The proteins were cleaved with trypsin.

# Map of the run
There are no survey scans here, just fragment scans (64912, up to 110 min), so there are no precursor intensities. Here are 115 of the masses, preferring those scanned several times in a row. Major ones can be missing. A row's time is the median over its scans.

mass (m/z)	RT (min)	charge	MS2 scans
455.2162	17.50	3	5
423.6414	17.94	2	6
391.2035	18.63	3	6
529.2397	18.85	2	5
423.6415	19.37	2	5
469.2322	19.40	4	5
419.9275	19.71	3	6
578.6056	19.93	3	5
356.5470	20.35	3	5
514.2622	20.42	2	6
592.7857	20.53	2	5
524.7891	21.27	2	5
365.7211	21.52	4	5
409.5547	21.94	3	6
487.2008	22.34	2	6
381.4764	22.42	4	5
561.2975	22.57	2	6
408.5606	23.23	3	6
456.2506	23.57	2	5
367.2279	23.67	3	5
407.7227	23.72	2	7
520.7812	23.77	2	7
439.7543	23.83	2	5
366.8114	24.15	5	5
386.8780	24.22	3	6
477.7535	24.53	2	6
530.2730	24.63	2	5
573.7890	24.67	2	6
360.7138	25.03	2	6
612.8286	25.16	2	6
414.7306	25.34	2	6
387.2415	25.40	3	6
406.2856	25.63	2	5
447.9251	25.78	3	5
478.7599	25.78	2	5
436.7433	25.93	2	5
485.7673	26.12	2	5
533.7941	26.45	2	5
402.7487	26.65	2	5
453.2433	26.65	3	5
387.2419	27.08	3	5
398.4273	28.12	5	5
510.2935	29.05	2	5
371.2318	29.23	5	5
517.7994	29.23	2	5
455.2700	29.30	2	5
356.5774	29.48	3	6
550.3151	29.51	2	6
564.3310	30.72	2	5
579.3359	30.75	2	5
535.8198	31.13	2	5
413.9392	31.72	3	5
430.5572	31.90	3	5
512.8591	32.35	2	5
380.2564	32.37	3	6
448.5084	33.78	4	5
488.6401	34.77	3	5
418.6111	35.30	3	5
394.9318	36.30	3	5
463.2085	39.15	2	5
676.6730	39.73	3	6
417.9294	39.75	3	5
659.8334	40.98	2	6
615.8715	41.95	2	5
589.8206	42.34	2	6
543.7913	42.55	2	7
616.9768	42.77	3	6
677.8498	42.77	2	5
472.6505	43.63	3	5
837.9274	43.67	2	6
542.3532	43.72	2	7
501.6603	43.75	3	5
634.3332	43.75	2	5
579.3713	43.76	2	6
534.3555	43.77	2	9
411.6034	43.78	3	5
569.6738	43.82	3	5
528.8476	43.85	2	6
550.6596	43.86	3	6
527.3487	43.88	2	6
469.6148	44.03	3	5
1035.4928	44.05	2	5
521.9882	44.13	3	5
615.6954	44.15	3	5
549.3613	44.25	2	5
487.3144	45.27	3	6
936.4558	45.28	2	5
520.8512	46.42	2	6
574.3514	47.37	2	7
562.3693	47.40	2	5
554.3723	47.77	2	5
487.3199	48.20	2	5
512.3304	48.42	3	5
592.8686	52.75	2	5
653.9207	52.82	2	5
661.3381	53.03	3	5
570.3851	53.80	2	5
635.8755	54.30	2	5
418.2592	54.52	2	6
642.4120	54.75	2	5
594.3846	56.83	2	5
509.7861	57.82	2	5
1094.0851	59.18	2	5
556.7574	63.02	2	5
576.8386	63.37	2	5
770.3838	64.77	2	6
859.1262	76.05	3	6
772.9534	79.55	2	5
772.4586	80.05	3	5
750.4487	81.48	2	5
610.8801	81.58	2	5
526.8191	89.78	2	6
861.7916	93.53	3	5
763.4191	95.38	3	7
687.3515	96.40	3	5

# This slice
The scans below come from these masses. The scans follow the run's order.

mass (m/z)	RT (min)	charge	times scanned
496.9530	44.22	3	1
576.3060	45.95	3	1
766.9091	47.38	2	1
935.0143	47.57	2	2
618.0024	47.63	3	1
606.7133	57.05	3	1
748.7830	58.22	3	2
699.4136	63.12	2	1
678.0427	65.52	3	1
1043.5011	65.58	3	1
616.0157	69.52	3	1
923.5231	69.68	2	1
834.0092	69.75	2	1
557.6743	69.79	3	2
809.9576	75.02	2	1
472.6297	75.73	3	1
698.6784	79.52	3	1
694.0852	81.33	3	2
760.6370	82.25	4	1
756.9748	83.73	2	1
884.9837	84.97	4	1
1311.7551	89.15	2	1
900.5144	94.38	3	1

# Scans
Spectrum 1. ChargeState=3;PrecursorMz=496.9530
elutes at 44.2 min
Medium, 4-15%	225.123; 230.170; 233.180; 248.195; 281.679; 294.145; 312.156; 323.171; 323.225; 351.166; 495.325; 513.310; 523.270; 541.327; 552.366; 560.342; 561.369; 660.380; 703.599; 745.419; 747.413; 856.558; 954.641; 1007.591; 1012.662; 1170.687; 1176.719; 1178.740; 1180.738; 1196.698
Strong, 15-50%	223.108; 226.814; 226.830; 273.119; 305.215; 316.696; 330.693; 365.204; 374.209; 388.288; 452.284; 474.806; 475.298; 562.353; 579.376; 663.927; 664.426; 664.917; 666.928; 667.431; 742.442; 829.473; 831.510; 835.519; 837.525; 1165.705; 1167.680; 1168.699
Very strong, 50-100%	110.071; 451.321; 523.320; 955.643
Sequence: [TMTpro]-FAHSYQK[TMTpro]
Reliability: 0.99
Peak labels: imm H 110.071 | y2-NH3^2+ 281.679 | tag ion 305.215 | b3^2+ 330.693 | b4-H2O^2+ 365.204 | b4^2+ 374.209 | y1 451.321 | b1 452.284 | a2 495.325 | b2 523.320 | y2-H2O 561.369 | y2-NH3 562.353 | y2 579.376 | b3 660.380 | y3 742.442 | b4 747.413 | y4 829.473

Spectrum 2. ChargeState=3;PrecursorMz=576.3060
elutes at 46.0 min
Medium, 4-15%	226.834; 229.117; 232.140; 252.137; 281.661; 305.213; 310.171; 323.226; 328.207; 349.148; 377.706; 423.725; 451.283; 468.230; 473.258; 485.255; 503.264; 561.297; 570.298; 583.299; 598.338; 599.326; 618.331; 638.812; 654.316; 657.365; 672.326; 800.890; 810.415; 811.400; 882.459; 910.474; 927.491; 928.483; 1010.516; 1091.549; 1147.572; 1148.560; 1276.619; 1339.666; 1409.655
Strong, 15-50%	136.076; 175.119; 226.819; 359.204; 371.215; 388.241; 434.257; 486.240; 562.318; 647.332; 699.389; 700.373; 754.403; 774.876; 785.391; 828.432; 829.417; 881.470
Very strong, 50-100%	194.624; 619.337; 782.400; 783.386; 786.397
Sequence: [TMTpro]-EQGYVETLDGRR
Reliability: 0.99
Peak labels: imm Y 136.076 | y1 175.119 | y3^2+ 194.624 | internal-VE 229.117 | y4^2+ 252.137 | tag ion 305.213 | internal-QGY 349.148 | y6^2+ 359.204 | y3-NH3 371.215 | y3 388.241 | y7^2+ 423.725 | b1 434.257 | y8^2+ 473.258 | y4-H2O 485.255 | y4-NH3 486.240 | y4 503.264 | b2 562.318 | p-H2O^3+ 570.298 | y10^2+ 583.299 | y5-H2O 598.338 | y5-NH3 599.326 | b3 619.337 | y11-NH3^2+ 638.812 | y11^2+ 647.332 | y6-H2O 699.389 | y6-NH3 700.373 | a4 754.403 | b4 782.400 | y7-H2O 828.432 | y7-NH3 829.417 | b5 881.470 | y8-H2O 927.491 | y8-NH3 928.483 | b6 1010.516 | y9-NH3 1091.549 | y10-NH3 1148.560 | y11-NH3 1276.619 | b9 1339.666

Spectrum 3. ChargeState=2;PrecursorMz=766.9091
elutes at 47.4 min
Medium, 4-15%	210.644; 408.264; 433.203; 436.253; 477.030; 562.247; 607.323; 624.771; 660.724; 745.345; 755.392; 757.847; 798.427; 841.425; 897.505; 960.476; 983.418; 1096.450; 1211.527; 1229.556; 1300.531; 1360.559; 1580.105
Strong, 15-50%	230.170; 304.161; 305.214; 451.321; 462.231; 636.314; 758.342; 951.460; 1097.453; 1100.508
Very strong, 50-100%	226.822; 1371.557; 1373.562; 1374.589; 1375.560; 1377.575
Sequence: [TMTpro]-SEDVSEMK[TMTpro]
Reliability: 0.70
Other contenders: something unlisted (prob. 0.30)
Peak labels: tag ion 305.214 | y1 451.321 | b3 636.314 | y5 897.505 | b6 951.460
Further peaks fit a co-eluting peptide: [TMTpro]-MNGFSEEEER (2+), giving y2 304.161 | y3 433.203 | y4 562.247 | b3 607.323 | b5 841.425 | y9 1096.450

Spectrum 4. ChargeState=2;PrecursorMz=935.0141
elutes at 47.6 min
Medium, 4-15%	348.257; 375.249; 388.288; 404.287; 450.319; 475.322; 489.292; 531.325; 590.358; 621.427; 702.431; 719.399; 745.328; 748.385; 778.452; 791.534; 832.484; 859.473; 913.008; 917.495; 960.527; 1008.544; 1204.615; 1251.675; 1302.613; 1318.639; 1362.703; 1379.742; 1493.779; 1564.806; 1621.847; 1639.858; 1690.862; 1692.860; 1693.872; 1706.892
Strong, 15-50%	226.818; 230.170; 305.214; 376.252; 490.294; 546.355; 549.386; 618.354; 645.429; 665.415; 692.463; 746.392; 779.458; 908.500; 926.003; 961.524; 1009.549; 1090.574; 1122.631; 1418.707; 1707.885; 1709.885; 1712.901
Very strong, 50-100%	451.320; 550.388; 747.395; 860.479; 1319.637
Sequence: [TMTpro]-ANQEITENDVK[TMTpro]
Reliability: 0.99
Peak labels: tag ion 305.214 | a1 348.257 | b1 376.252 | y1 451.320 | b2 490.294 | y2 550.388 | a3 590.358 | b3 618.354 | y3 665.415 | a4 719.399 | b4 747.395 | y4 779.458 | a5 832.484 | b5 860.479 | y5 908.500 | p-H2O^2+ 926.003 | b6 961.524 | y6 1009.549 | b7 1090.574 | y7 1122.631 | b8 1204.615 | y8 1251.675 | b9-NH3 1302.613 | b9 1319.637 | y9-NH3 1362.703 | y9 1379.742 | b10 1418.707 | y10 1493.779

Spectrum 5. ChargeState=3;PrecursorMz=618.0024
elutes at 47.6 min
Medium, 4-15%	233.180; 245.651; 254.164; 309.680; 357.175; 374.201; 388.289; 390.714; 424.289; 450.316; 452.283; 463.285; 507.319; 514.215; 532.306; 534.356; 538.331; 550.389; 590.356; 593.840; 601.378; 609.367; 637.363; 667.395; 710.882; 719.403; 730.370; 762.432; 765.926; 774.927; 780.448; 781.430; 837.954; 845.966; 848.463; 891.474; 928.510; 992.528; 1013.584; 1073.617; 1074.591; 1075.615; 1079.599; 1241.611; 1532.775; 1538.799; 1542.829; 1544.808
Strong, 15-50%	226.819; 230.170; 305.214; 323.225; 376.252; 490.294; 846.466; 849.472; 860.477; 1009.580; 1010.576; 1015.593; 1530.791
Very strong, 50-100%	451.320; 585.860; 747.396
Compared with scan 4, the neutral mass is about 17.03 Da lighter. Recurring here: scan 4's b1, b2, b4, b5, y1 and y2. Moved by the same mass: that scan's y4 to 762.432, y5 to 891.474, y6 to 992.528.
Sequence: [TMTpro]-ANQEITEN[Ammonia-loss]DVK[TMTpro]
Reliability: 0.70
Other contenders: something unlisted (prob. 0.30)
Peak labels: tag ion 305.214 | b1 376.252 | y1 451.320 | b2 490.294 | y2 550.389 | a3 590.356 | a4 719.403 | b4-NH3 730.370 | b4 747.396 | y4 762.432 | b5 860.477 | y5 891.474 | y6 992.528

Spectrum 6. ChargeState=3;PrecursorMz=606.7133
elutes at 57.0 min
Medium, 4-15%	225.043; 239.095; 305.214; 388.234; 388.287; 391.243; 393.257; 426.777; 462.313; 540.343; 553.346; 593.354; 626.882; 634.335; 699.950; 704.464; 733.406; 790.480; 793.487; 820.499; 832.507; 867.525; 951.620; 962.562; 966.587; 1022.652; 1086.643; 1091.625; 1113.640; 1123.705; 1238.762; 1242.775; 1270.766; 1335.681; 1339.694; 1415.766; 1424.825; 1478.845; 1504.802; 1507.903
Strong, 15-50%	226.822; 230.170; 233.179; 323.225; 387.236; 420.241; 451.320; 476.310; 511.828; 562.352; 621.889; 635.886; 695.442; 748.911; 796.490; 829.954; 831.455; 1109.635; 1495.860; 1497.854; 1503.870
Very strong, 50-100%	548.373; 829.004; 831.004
Sequence: [TMTpro]-DK[TMTpro]VATFPK[TMTpro]
Reliability: 0.99
Peak labels: tag ion 305.214 | b1 420.241 | b2^2+ 426.777 | y1 451.320 | b3^2+ 476.310 | b4^2+ 511.828 | y2 548.373 | b5-H2O^2+ 553.346 | b5^2+ 562.352 | b6-H2O^2+ 626.882 | b6^2+ 635.886 | y3 695.442 | y7^2+ 699.950 | internal-K[TMTpro]VAT 704.464 | y4 796.490 | y5 867.525 | b3 951.620 | y6 966.587 | b4 1022.652 | b5 1123.705 | a6 1242.775 | b6 1270.766

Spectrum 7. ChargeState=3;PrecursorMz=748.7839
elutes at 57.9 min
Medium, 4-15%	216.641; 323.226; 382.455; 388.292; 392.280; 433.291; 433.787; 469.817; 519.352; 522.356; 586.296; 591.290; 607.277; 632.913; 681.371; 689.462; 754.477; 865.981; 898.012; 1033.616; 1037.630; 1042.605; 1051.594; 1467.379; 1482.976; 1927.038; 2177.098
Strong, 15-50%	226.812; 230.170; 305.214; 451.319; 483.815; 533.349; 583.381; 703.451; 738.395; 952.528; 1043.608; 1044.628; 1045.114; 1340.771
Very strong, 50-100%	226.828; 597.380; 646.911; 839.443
Sequence: [TMTpro]-K[TMTpro]GATVQVITGS[Formyl]DK[TMTpro]
Reliability: 0.85
Other contenders: something unlisted (prob. 0.15)
Peak labels: tag ion 305.214 | b3^2+ 433.291 | y1 451.319 | b4^2+ 483.815 | b5^2+ 533.349 | b6^2+ 597.380 | b7^2+ 646.911 | y3 681.371 | b8^2+ 703.451 | y4 738.395 | y5 839.443 | y6 952.528 | y7 1051.594

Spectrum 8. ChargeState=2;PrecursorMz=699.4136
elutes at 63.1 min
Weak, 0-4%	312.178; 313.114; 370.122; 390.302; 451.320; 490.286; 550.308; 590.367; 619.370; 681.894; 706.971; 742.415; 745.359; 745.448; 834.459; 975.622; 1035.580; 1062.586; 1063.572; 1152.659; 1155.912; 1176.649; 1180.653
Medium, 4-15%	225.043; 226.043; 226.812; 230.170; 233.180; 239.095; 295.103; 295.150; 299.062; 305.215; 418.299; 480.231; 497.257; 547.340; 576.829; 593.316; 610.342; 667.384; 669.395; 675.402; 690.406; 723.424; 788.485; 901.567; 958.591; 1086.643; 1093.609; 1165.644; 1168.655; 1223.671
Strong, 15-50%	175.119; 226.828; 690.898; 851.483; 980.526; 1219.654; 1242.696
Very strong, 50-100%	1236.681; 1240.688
Sequence: [TMTpro]-LEQILGQHR
Reliability: 0.99
Peak labels: y1 175.119 | y2-NH3 295.150 | tag ion 305.215 | y2 312.178 | a1 390.302 | b1 418.299 | y4-NH3 480.231 | y4 497.257 | b2 547.340 | y5-NH3 593.316 | y5 610.342 | b3 675.402 | p-H2O^2+ 690.406 | p-NH3^2+ 690.898 | y6 723.424 | b4 788.485 | y7-NH3 834.459 | y7 851.483 | b5 901.567 | b6 958.591 | y8 980.526 | b7 1086.643

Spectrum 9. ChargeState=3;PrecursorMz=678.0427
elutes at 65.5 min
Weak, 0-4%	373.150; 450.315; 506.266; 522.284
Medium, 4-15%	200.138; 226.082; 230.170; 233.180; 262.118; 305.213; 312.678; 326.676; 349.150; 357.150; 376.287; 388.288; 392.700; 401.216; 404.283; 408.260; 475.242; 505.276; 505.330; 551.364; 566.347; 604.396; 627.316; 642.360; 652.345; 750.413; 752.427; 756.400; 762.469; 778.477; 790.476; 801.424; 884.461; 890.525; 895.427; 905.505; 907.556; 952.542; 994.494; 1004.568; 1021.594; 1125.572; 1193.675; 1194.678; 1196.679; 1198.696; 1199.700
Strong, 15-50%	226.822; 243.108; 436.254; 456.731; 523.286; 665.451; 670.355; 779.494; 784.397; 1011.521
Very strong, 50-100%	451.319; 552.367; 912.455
Sequence: [TMTpro]-MSFNQVNQNLTK[TMTpro]
Reliability: 0.99
Peak labels: internal-NQ 243.108 | internal-FN 262.118 | tag ion 305.213 | internal-SFN 349.150 | internal-NQN 357.150 | a1 408.260 | b1 436.254 | y1 451.319 | b2-H2O 505.276 | b2 523.286 | y2 552.367 | a3 642.360 | b3-H2O 652.345 | y3 665.451 | b3 670.355 | a4 756.400 | y4-NH3 762.469 | y4 779.494 | b4 784.397 | a5 884.461 | y5-NH3 890.525 | b5-NH3 895.427 | y5 907.556 | b5 912.455 | b6-NH3 994.494 | y6-NH3 1004.568 | b6 1011.521 | y6 1021.594 | b7 1125.572

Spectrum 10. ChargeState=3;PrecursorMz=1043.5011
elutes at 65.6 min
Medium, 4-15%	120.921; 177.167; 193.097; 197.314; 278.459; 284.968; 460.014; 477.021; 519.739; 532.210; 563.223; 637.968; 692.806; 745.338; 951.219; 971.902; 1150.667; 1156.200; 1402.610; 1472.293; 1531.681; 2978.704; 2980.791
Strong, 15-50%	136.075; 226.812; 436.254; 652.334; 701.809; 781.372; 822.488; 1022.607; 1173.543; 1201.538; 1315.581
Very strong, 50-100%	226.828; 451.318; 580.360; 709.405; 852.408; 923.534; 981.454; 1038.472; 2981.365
Sequence: [TMTpro]-MSEEAEGYNSQMTESQVTLEEK[TMTpro]
Reliability: 0.85
Other contenders: something unlisted (prob. 0.15)
Peak labels: imm Y 136.075 | b1 436.254 | y1 451.318 | y2 580.360 | b3 652.334 | y3 709.405 | b4 781.372 | y4 822.488 | b5 852.408 | y5 923.534 | b6 981.454 | y6 1022.607 | b7 1038.472 | y7 1150.667 | a8 1173.543 | b8 1201.538 | b9 1315.581 | b10 1402.610

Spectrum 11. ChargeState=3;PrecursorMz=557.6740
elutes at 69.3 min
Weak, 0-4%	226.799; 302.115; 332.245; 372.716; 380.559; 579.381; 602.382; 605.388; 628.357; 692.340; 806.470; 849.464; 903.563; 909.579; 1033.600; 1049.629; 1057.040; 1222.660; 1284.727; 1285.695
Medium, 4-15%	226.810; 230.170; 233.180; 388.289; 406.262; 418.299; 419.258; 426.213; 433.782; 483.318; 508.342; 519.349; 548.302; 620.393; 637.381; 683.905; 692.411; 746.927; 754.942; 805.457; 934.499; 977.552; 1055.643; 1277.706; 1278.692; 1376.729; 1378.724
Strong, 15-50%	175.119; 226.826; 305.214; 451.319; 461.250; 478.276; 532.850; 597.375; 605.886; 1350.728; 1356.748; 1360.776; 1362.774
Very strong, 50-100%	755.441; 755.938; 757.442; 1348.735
Sequence: [TMTpro]-K[TMTpro]EVVEW[Trp->Kynurenin]LR
Reliability: 0.90
Peak labels: y1 175.119 | tag ion 305.214 | b2^2+ 433.782 | y3-NH3 461.250 | y3 478.276 | b3^2+ 483.318 | b4^2+ 532.850 | b5^2+ 597.375 | b6^2+ 692.411 | y6 805.457 | y7 934.499

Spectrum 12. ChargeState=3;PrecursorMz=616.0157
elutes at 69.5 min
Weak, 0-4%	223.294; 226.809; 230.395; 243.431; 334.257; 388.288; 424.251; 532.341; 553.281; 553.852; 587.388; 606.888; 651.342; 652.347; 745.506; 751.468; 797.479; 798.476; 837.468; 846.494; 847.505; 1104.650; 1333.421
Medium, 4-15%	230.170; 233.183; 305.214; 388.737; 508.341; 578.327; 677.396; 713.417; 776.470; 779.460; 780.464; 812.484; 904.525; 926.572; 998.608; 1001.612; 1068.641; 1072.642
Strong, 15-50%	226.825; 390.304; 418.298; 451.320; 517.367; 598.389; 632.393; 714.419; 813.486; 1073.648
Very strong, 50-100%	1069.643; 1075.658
Sequence: [TMTpro]-IC[Carbamidomethyl]VVAGYGDVGK[TMTpro]
Reliability: 0.99
Peak labels: tag ion 305.214 | a1 390.304 | b1 418.298 | y1 451.320 | y2 508.341 | b2 578.327 | b3 677.396 | b4 776.470 | y5 779.460 | b5 847.505 | b6 904.525

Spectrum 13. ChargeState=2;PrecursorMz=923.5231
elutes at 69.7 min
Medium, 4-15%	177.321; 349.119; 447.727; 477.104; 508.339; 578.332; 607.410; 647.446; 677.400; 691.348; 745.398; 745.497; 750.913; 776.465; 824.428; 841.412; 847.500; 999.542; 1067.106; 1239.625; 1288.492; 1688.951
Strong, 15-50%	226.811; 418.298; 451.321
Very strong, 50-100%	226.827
The same neutral mass as scan 12, at another charge and at about the same time. Shared peaks include scan 12's b1, b2, b3, b4, b5, y1 and y2.
Sequence: [TMTpro]-IC[Carbamidomethyl]VVAGYGDVGK[TMTpro]
Reliability: 0.99
Peak labels: b1 418.298 | y1 451.321 | y2 508.339 | b2 578.332 | y3 607.410 | b3 677.400 | b4 776.465 | b5 847.500 | y7 999.542 | b9 1239.625

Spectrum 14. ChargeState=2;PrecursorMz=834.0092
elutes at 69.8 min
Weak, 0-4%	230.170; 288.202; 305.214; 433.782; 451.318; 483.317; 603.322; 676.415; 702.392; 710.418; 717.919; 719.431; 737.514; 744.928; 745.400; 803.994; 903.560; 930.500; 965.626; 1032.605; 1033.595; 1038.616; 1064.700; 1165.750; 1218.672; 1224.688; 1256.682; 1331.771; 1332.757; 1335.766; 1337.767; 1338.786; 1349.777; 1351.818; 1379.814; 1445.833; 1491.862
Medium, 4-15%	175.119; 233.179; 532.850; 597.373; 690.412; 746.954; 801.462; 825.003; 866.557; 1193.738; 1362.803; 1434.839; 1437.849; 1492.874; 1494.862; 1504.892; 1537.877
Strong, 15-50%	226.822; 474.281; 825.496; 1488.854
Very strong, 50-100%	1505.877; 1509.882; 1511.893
Relative to scan 11, the neutral mass is about 4.00 Da lighter. Recurring here: scan 11's b4^2+, b5^2+ and y1. Moved by the same mass, divided by the ion's charge: scan 11's b6^2+ to 690.412, y3 to 474.281, y6 to 801.462, y7 to 930.500.
Sequence: [TMTpro]-K[TMTpro]EVVEWLR
Reliability: 0.99
Peak labels: y1 175.119 | y2 288.202 | tag ion 305.214 | y3 474.281 | b4^2+ 532.850 | b5^2+ 597.373 | y4 603.322 | b6^2+ 690.412 | y5 702.392 | b1 737.514 | b7^2+ 746.954 | y6 801.462 | p-H2O^2+ 825.003 | p-NH3^2+ 825.496 | b2 866.557 | y7 930.500 | b3 965.626 | b4 1064.700 | b5 1193.738 | a6 1351.818 | b6 1379.814

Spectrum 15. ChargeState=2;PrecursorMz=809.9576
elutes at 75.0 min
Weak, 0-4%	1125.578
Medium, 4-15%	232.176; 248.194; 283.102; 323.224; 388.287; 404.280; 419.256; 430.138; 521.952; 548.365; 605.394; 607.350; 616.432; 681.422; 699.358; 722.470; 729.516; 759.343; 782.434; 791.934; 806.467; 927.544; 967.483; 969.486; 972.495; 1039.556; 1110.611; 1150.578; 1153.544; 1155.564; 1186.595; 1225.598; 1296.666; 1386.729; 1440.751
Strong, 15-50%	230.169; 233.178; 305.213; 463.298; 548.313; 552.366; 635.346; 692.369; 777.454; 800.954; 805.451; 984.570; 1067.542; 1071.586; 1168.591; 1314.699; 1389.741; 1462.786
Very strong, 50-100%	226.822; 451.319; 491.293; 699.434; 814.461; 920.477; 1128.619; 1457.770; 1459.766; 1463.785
Sequence: [TMTpro]-WGSGIDFTK[TMTpro]
Reliability: 0.99
Peak labels: tag ion 305.213 | y1 451.319 | a1 463.298 | b1 491.293 | b2 548.313 | y2 552.366 | a3 607.350 | b3 635.346 | y3-H2O 681.422 | b4 692.369 | y3 699.434 | a5 777.454 | p-H2O^2+ 800.954 | b5 805.451 | y4 814.461 | b6 920.477 | y5 927.544 | y6 984.570 | a7 1039.556 | b7 1067.542 | y8-H2O 1110.611 | y8 1128.619 | b8-H2O 1150.578 | b8 1168.591

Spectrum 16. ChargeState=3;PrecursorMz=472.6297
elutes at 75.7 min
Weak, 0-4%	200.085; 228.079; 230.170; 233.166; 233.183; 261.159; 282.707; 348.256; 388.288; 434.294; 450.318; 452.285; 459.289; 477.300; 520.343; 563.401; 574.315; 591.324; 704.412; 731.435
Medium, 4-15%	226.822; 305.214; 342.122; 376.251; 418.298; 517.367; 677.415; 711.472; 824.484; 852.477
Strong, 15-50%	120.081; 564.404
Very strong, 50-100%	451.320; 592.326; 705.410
Sequence: [TMTpro]-ATDLFLK[TMTpro]
Reliability: 0.98
Peak labels: imm F 120.081 | internal-LF-CO 233.166 | internal-LF 261.159 | y2^2+ 282.707 | tag ion 305.214 | a1 348.256 | b1 376.251 | y1-NH3 434.294 | y1 451.320 | b2-H2O 459.289 | b2 477.300 | y2 564.404 | b3-H2O 574.315 | b3 592.326 | a4 677.415 | b4 705.410 | y3 711.472 | a5 824.484 | b5 852.477

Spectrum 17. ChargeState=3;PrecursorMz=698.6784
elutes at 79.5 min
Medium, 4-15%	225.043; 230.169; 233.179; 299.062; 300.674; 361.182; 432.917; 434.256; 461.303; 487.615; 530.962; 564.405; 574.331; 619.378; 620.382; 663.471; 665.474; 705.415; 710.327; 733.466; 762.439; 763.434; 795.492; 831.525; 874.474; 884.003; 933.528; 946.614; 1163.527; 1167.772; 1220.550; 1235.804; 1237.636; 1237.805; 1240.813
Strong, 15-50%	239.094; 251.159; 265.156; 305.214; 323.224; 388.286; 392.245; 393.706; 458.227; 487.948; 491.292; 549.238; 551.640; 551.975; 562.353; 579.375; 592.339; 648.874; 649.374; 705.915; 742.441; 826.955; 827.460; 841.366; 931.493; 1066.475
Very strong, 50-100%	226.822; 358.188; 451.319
Sequence: [TMTpro]-WTPGQGPPQMFAMADR
Reliability: 0.90
Peak labels: tag ion 305.214 | y3 361.182 | b1 491.292 | b2-H2O 574.331 | b2 592.339 | y6 710.327 | y7 841.366 | b5 874.474 | b6 931.493 | y9 1066.475 | y10 1163.527 | y11 1220.550

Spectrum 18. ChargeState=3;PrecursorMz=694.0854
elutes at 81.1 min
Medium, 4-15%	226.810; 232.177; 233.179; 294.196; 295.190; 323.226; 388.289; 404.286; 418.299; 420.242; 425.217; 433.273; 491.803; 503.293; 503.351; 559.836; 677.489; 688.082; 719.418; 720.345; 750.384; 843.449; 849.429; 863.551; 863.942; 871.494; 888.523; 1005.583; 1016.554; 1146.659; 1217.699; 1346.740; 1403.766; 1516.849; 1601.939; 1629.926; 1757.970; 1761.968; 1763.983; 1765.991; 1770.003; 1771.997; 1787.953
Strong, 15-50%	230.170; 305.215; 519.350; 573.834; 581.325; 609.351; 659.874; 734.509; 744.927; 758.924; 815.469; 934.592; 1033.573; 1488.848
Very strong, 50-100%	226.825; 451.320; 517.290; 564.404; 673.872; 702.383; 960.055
Sequence: [TMTpro]-QLRDAE[Dehydrated]ALYGLLK[TMTpro]
Reliability: 0.85
Other contenders: something unlisted (prob. 0.15)
Peak labels: tag ion 305.215 | b1 433.273 | y1 451.320 | y2 564.404 | b9^2+ 673.872 | y3 677.489 | p-H2O^3+ 688.082 | b10^2+ 702.383 | y4 734.509 | b11^2+ 758.924 | b12^2+ 815.469 | b5-NH3 871.494 | b5 888.523 | b9 1346.740 | b10 1403.766 | a11 1488.848 | b11 1516.849 | a12 1601.939 | b12 1629.926

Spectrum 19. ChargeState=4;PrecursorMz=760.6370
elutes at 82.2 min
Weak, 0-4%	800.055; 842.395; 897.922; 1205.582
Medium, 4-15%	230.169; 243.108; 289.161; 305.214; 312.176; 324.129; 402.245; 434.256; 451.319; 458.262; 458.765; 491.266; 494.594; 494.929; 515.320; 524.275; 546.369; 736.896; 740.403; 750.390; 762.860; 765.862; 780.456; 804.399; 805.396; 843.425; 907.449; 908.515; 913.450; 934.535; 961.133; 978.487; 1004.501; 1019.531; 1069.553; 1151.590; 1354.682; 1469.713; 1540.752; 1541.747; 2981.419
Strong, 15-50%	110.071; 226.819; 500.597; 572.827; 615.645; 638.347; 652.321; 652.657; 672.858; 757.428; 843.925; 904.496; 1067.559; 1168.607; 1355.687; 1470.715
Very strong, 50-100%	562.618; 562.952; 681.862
Sequence: [TMTpro]-EYK[TMTpro]DMSHADWTYFNQLLNR
Reliability: 0.99
Peak labels: imm H 110.071 | internal-NQ 243.108 | y2 289.161 | tag ion 305.214 | internal-HAD 324.129 | y3 402.245 | b1 434.256 | b7^3+ 500.597 | b8^3+ 524.275 | b9^3+ 562.618 | b9^3+ M+1 562.952 | b4^2+ 572.827 | b5^2+ 638.347 | y18^4+ 652.321 | b6-H2O^2+ 672.858 | b6^2+ 681.862 | y6-NH3 740.403 | b7^2+ 750.390 | y6 757.428 | b9^2+ 843.425 | b9^2+ M+1 843.925 | y7 904.496 | y8 1067.559 | y9-NH3 1151.590 | y9 1168.607 | y10 1354.682 | y10 M+1 1355.687 | y11 1469.713 | y11 M+1 1470.715 | y12 1540.752 | y12 M+1 1541.747

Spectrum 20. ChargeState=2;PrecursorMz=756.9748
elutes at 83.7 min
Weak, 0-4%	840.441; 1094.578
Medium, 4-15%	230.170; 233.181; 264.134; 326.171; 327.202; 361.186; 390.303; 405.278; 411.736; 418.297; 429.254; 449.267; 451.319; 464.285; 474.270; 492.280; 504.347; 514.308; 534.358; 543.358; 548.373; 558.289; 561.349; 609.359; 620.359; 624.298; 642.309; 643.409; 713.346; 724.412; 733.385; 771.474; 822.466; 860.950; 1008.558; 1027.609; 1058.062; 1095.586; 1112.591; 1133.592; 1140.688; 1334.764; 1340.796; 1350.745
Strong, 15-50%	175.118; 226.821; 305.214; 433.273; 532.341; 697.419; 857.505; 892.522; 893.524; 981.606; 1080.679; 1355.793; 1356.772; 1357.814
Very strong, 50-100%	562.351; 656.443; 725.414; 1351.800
Sequence: [TMTpro]-QVPLDLGLVVR
Reliability: 0.99
Peak labels: y1 175.118 | tag ion 305.214 | internal-PLD 326.171 | a1 405.278 | b1 433.273 | a2 504.347 | b2 532.341 | y5 543.358 | internal-PLDLGL 609.359 | y6 656.443 | y7 771.474 | b5 857.505 | y9 981.606 | b7 1027.609 | y10 1080.679 | b8 1140.688

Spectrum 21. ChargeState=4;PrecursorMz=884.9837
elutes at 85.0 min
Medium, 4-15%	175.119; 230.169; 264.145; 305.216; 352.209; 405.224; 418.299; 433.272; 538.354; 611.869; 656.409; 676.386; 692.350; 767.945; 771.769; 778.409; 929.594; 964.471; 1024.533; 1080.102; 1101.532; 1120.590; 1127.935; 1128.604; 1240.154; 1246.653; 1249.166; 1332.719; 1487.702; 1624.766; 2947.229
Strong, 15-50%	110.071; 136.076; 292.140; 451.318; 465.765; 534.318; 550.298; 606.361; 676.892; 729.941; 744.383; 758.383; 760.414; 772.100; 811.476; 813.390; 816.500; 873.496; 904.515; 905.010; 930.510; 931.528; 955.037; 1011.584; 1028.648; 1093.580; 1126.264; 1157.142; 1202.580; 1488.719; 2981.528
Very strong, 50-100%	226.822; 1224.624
Sequence: [TMTpro]-QTPEIGYMPGHLTWYFGEELK[TMTpro]K[TMTpro]
Reliability: 0.99
Peak labels: imm H 110.071 | imm Y 136.076 | internal-PGH 292.140 | tag ion 305.216 | internal-PGHL 405.224 | b1 433.272 | y1 451.318 | b2 534.318 | y6^2+ 656.409 | internal-PGHLTW 692.350 | y7^2+ 729.941 | b11^2+ 758.383 | b4 760.414 | y14^3+ 771.769 | y14^3+ M+1 772.100 | y8^2+ 811.476 | b5 873.496 | y9^2+ 904.515 | y9^2+ M+1 905.010 | b6 930.510 | y10^2+ 955.037 | y11^2+ 1011.584 | y12^2+ 1080.102 | b7 1093.580 | y14^2+ 1157.142 | b8 1224.624 | y17^2+ 1332.719

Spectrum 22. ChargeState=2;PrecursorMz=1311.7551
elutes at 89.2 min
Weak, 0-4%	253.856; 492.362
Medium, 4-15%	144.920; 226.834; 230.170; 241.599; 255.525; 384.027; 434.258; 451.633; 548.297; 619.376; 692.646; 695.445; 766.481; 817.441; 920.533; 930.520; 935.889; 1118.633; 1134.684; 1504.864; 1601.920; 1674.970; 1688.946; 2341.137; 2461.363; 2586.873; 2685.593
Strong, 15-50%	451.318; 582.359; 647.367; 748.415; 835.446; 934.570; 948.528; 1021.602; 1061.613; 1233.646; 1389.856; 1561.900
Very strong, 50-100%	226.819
Sequence: [TMTpro]-ENVTSIIGN[Deamidated]GVVLSPAALMK[TMTpro]
Reliability: 0.99
Peak labels: b1 434.258 | y1 451.318 | b2 548.297 | y2 582.359 | a3 619.376 | b3 647.367 | y3 695.445 | b4 748.415 | y4 766.481 | b5-H2O 817.441 | b5 835.446 | a6 920.533 | b6-H2O 930.520 | y6 934.570 | b6 948.528 | y7 1021.602 | b7 1061.613 | b8 1118.633 | y8 1134.684 | b9 1233.646 | y11 1389.856 | y12 1504.864 | y13 1561.900 | b13 1601.920 | y14 1674.970 | b14 1688.946

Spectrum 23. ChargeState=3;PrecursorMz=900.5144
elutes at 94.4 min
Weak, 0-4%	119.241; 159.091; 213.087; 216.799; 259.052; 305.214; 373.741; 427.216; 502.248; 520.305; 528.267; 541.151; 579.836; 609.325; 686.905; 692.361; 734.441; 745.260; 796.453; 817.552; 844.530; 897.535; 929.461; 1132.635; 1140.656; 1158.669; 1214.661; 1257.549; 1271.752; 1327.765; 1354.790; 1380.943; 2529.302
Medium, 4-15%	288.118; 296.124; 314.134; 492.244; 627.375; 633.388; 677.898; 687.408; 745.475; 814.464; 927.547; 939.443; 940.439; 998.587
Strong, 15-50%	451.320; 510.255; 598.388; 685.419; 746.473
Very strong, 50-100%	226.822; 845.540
Sequence: [TMTpro]-NTLIVPDTLTLSEALESFK[TMTpro]
Reliability: 0.99
Peak labels: internal-PD 213.087 | internal-SEA 288.118 | internal-PDT-H2O 296.124 | tag ion 305.214 | internal-PDT 314.134 | internal-PDTL 427.216 | y1 451.320 | b2 520.305 | internal-PDTLT 528.267 | y2 598.388 | b3 633.388 | y3 685.419 | b4 746.473 | y4-H2O 796.453 | y4 814.464 | a5 817.552 | b5 845.540 | y5 927.547 | y6 998.587 | y18-NH3^2+ 1132.635 | b8-H2O 1140.656 | b8 1158.669 | y8 1214.661 | b9 1271.752 | b10-H2O 1354.790

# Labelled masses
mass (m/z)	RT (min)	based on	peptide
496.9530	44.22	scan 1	[TMTpro]-FAHSYQK[TMTpro]
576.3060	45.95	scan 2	[TMTpro]-EQGYVETLDGRR
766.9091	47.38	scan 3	[TMTpro]-SEDVSEMK[TMTpro] (uncertain)
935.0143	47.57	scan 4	[TMTpro]-ANQEITENDVK[TMTpro]
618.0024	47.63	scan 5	[TMTpro]-ANQEITEN[Ammonia-loss]DVK[TMTpro] (uncertain)
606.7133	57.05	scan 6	[TMTpro]-DK[TMTpro]VATFPK[TMTpro]
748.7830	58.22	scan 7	[TMTpro]-K[TMTpro]GATVQVITGS[Formyl]DK[TMTpro]
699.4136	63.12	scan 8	[TMTpro]-LEQILGQHR
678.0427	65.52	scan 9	[TMTpro]-MSFNQVNQNLTK[TMTpro]
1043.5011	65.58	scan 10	[TMTpro]-MSEEAEGYNSQMTESQVTLEEK[TMTpro]
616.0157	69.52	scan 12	[TMTpro]-IC[Carbamidomethyl]VVAGYGDVGK[TMTpro]
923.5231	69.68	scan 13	[TMTpro]-IC[Carbamidomethyl]VVAGYGDVGK[TMTpro]
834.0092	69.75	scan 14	[TMTpro]-K[TMTpro]EVVEWLR
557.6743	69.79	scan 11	[TMTpro]-K[TMTpro]EVVEW[Trp->Kynurenin]LR
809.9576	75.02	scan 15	[TMTpro]-WGSGIDFTK[TMTpro]
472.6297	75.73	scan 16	[TMTpro]-ATDLFLK[TMTpro]
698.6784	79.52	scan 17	[TMTpro]-WTPGQGPPQMFAMADR
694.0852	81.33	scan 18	[TMTpro]-QLRDAE[Dehydrated]ALYGLLK[TMTpro]
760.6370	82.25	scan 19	[TMTpro]-EYK[TMTpro]DMSHADWTYFNQLLNR
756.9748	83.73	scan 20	[TMTpro]-QVPLDLGLVVR
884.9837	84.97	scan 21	[TMTpro]-QTPEIGYMPGHLTWYFGEELK[TMTpro]K[TMTpro]
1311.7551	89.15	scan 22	[TMTpro]-ENVTSIIGN[Deamidated]GVVLSPAALMK[TMTpro]
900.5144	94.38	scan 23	[TMTpro]-NTLIVPDTLTLSEALESFK[TMTpro]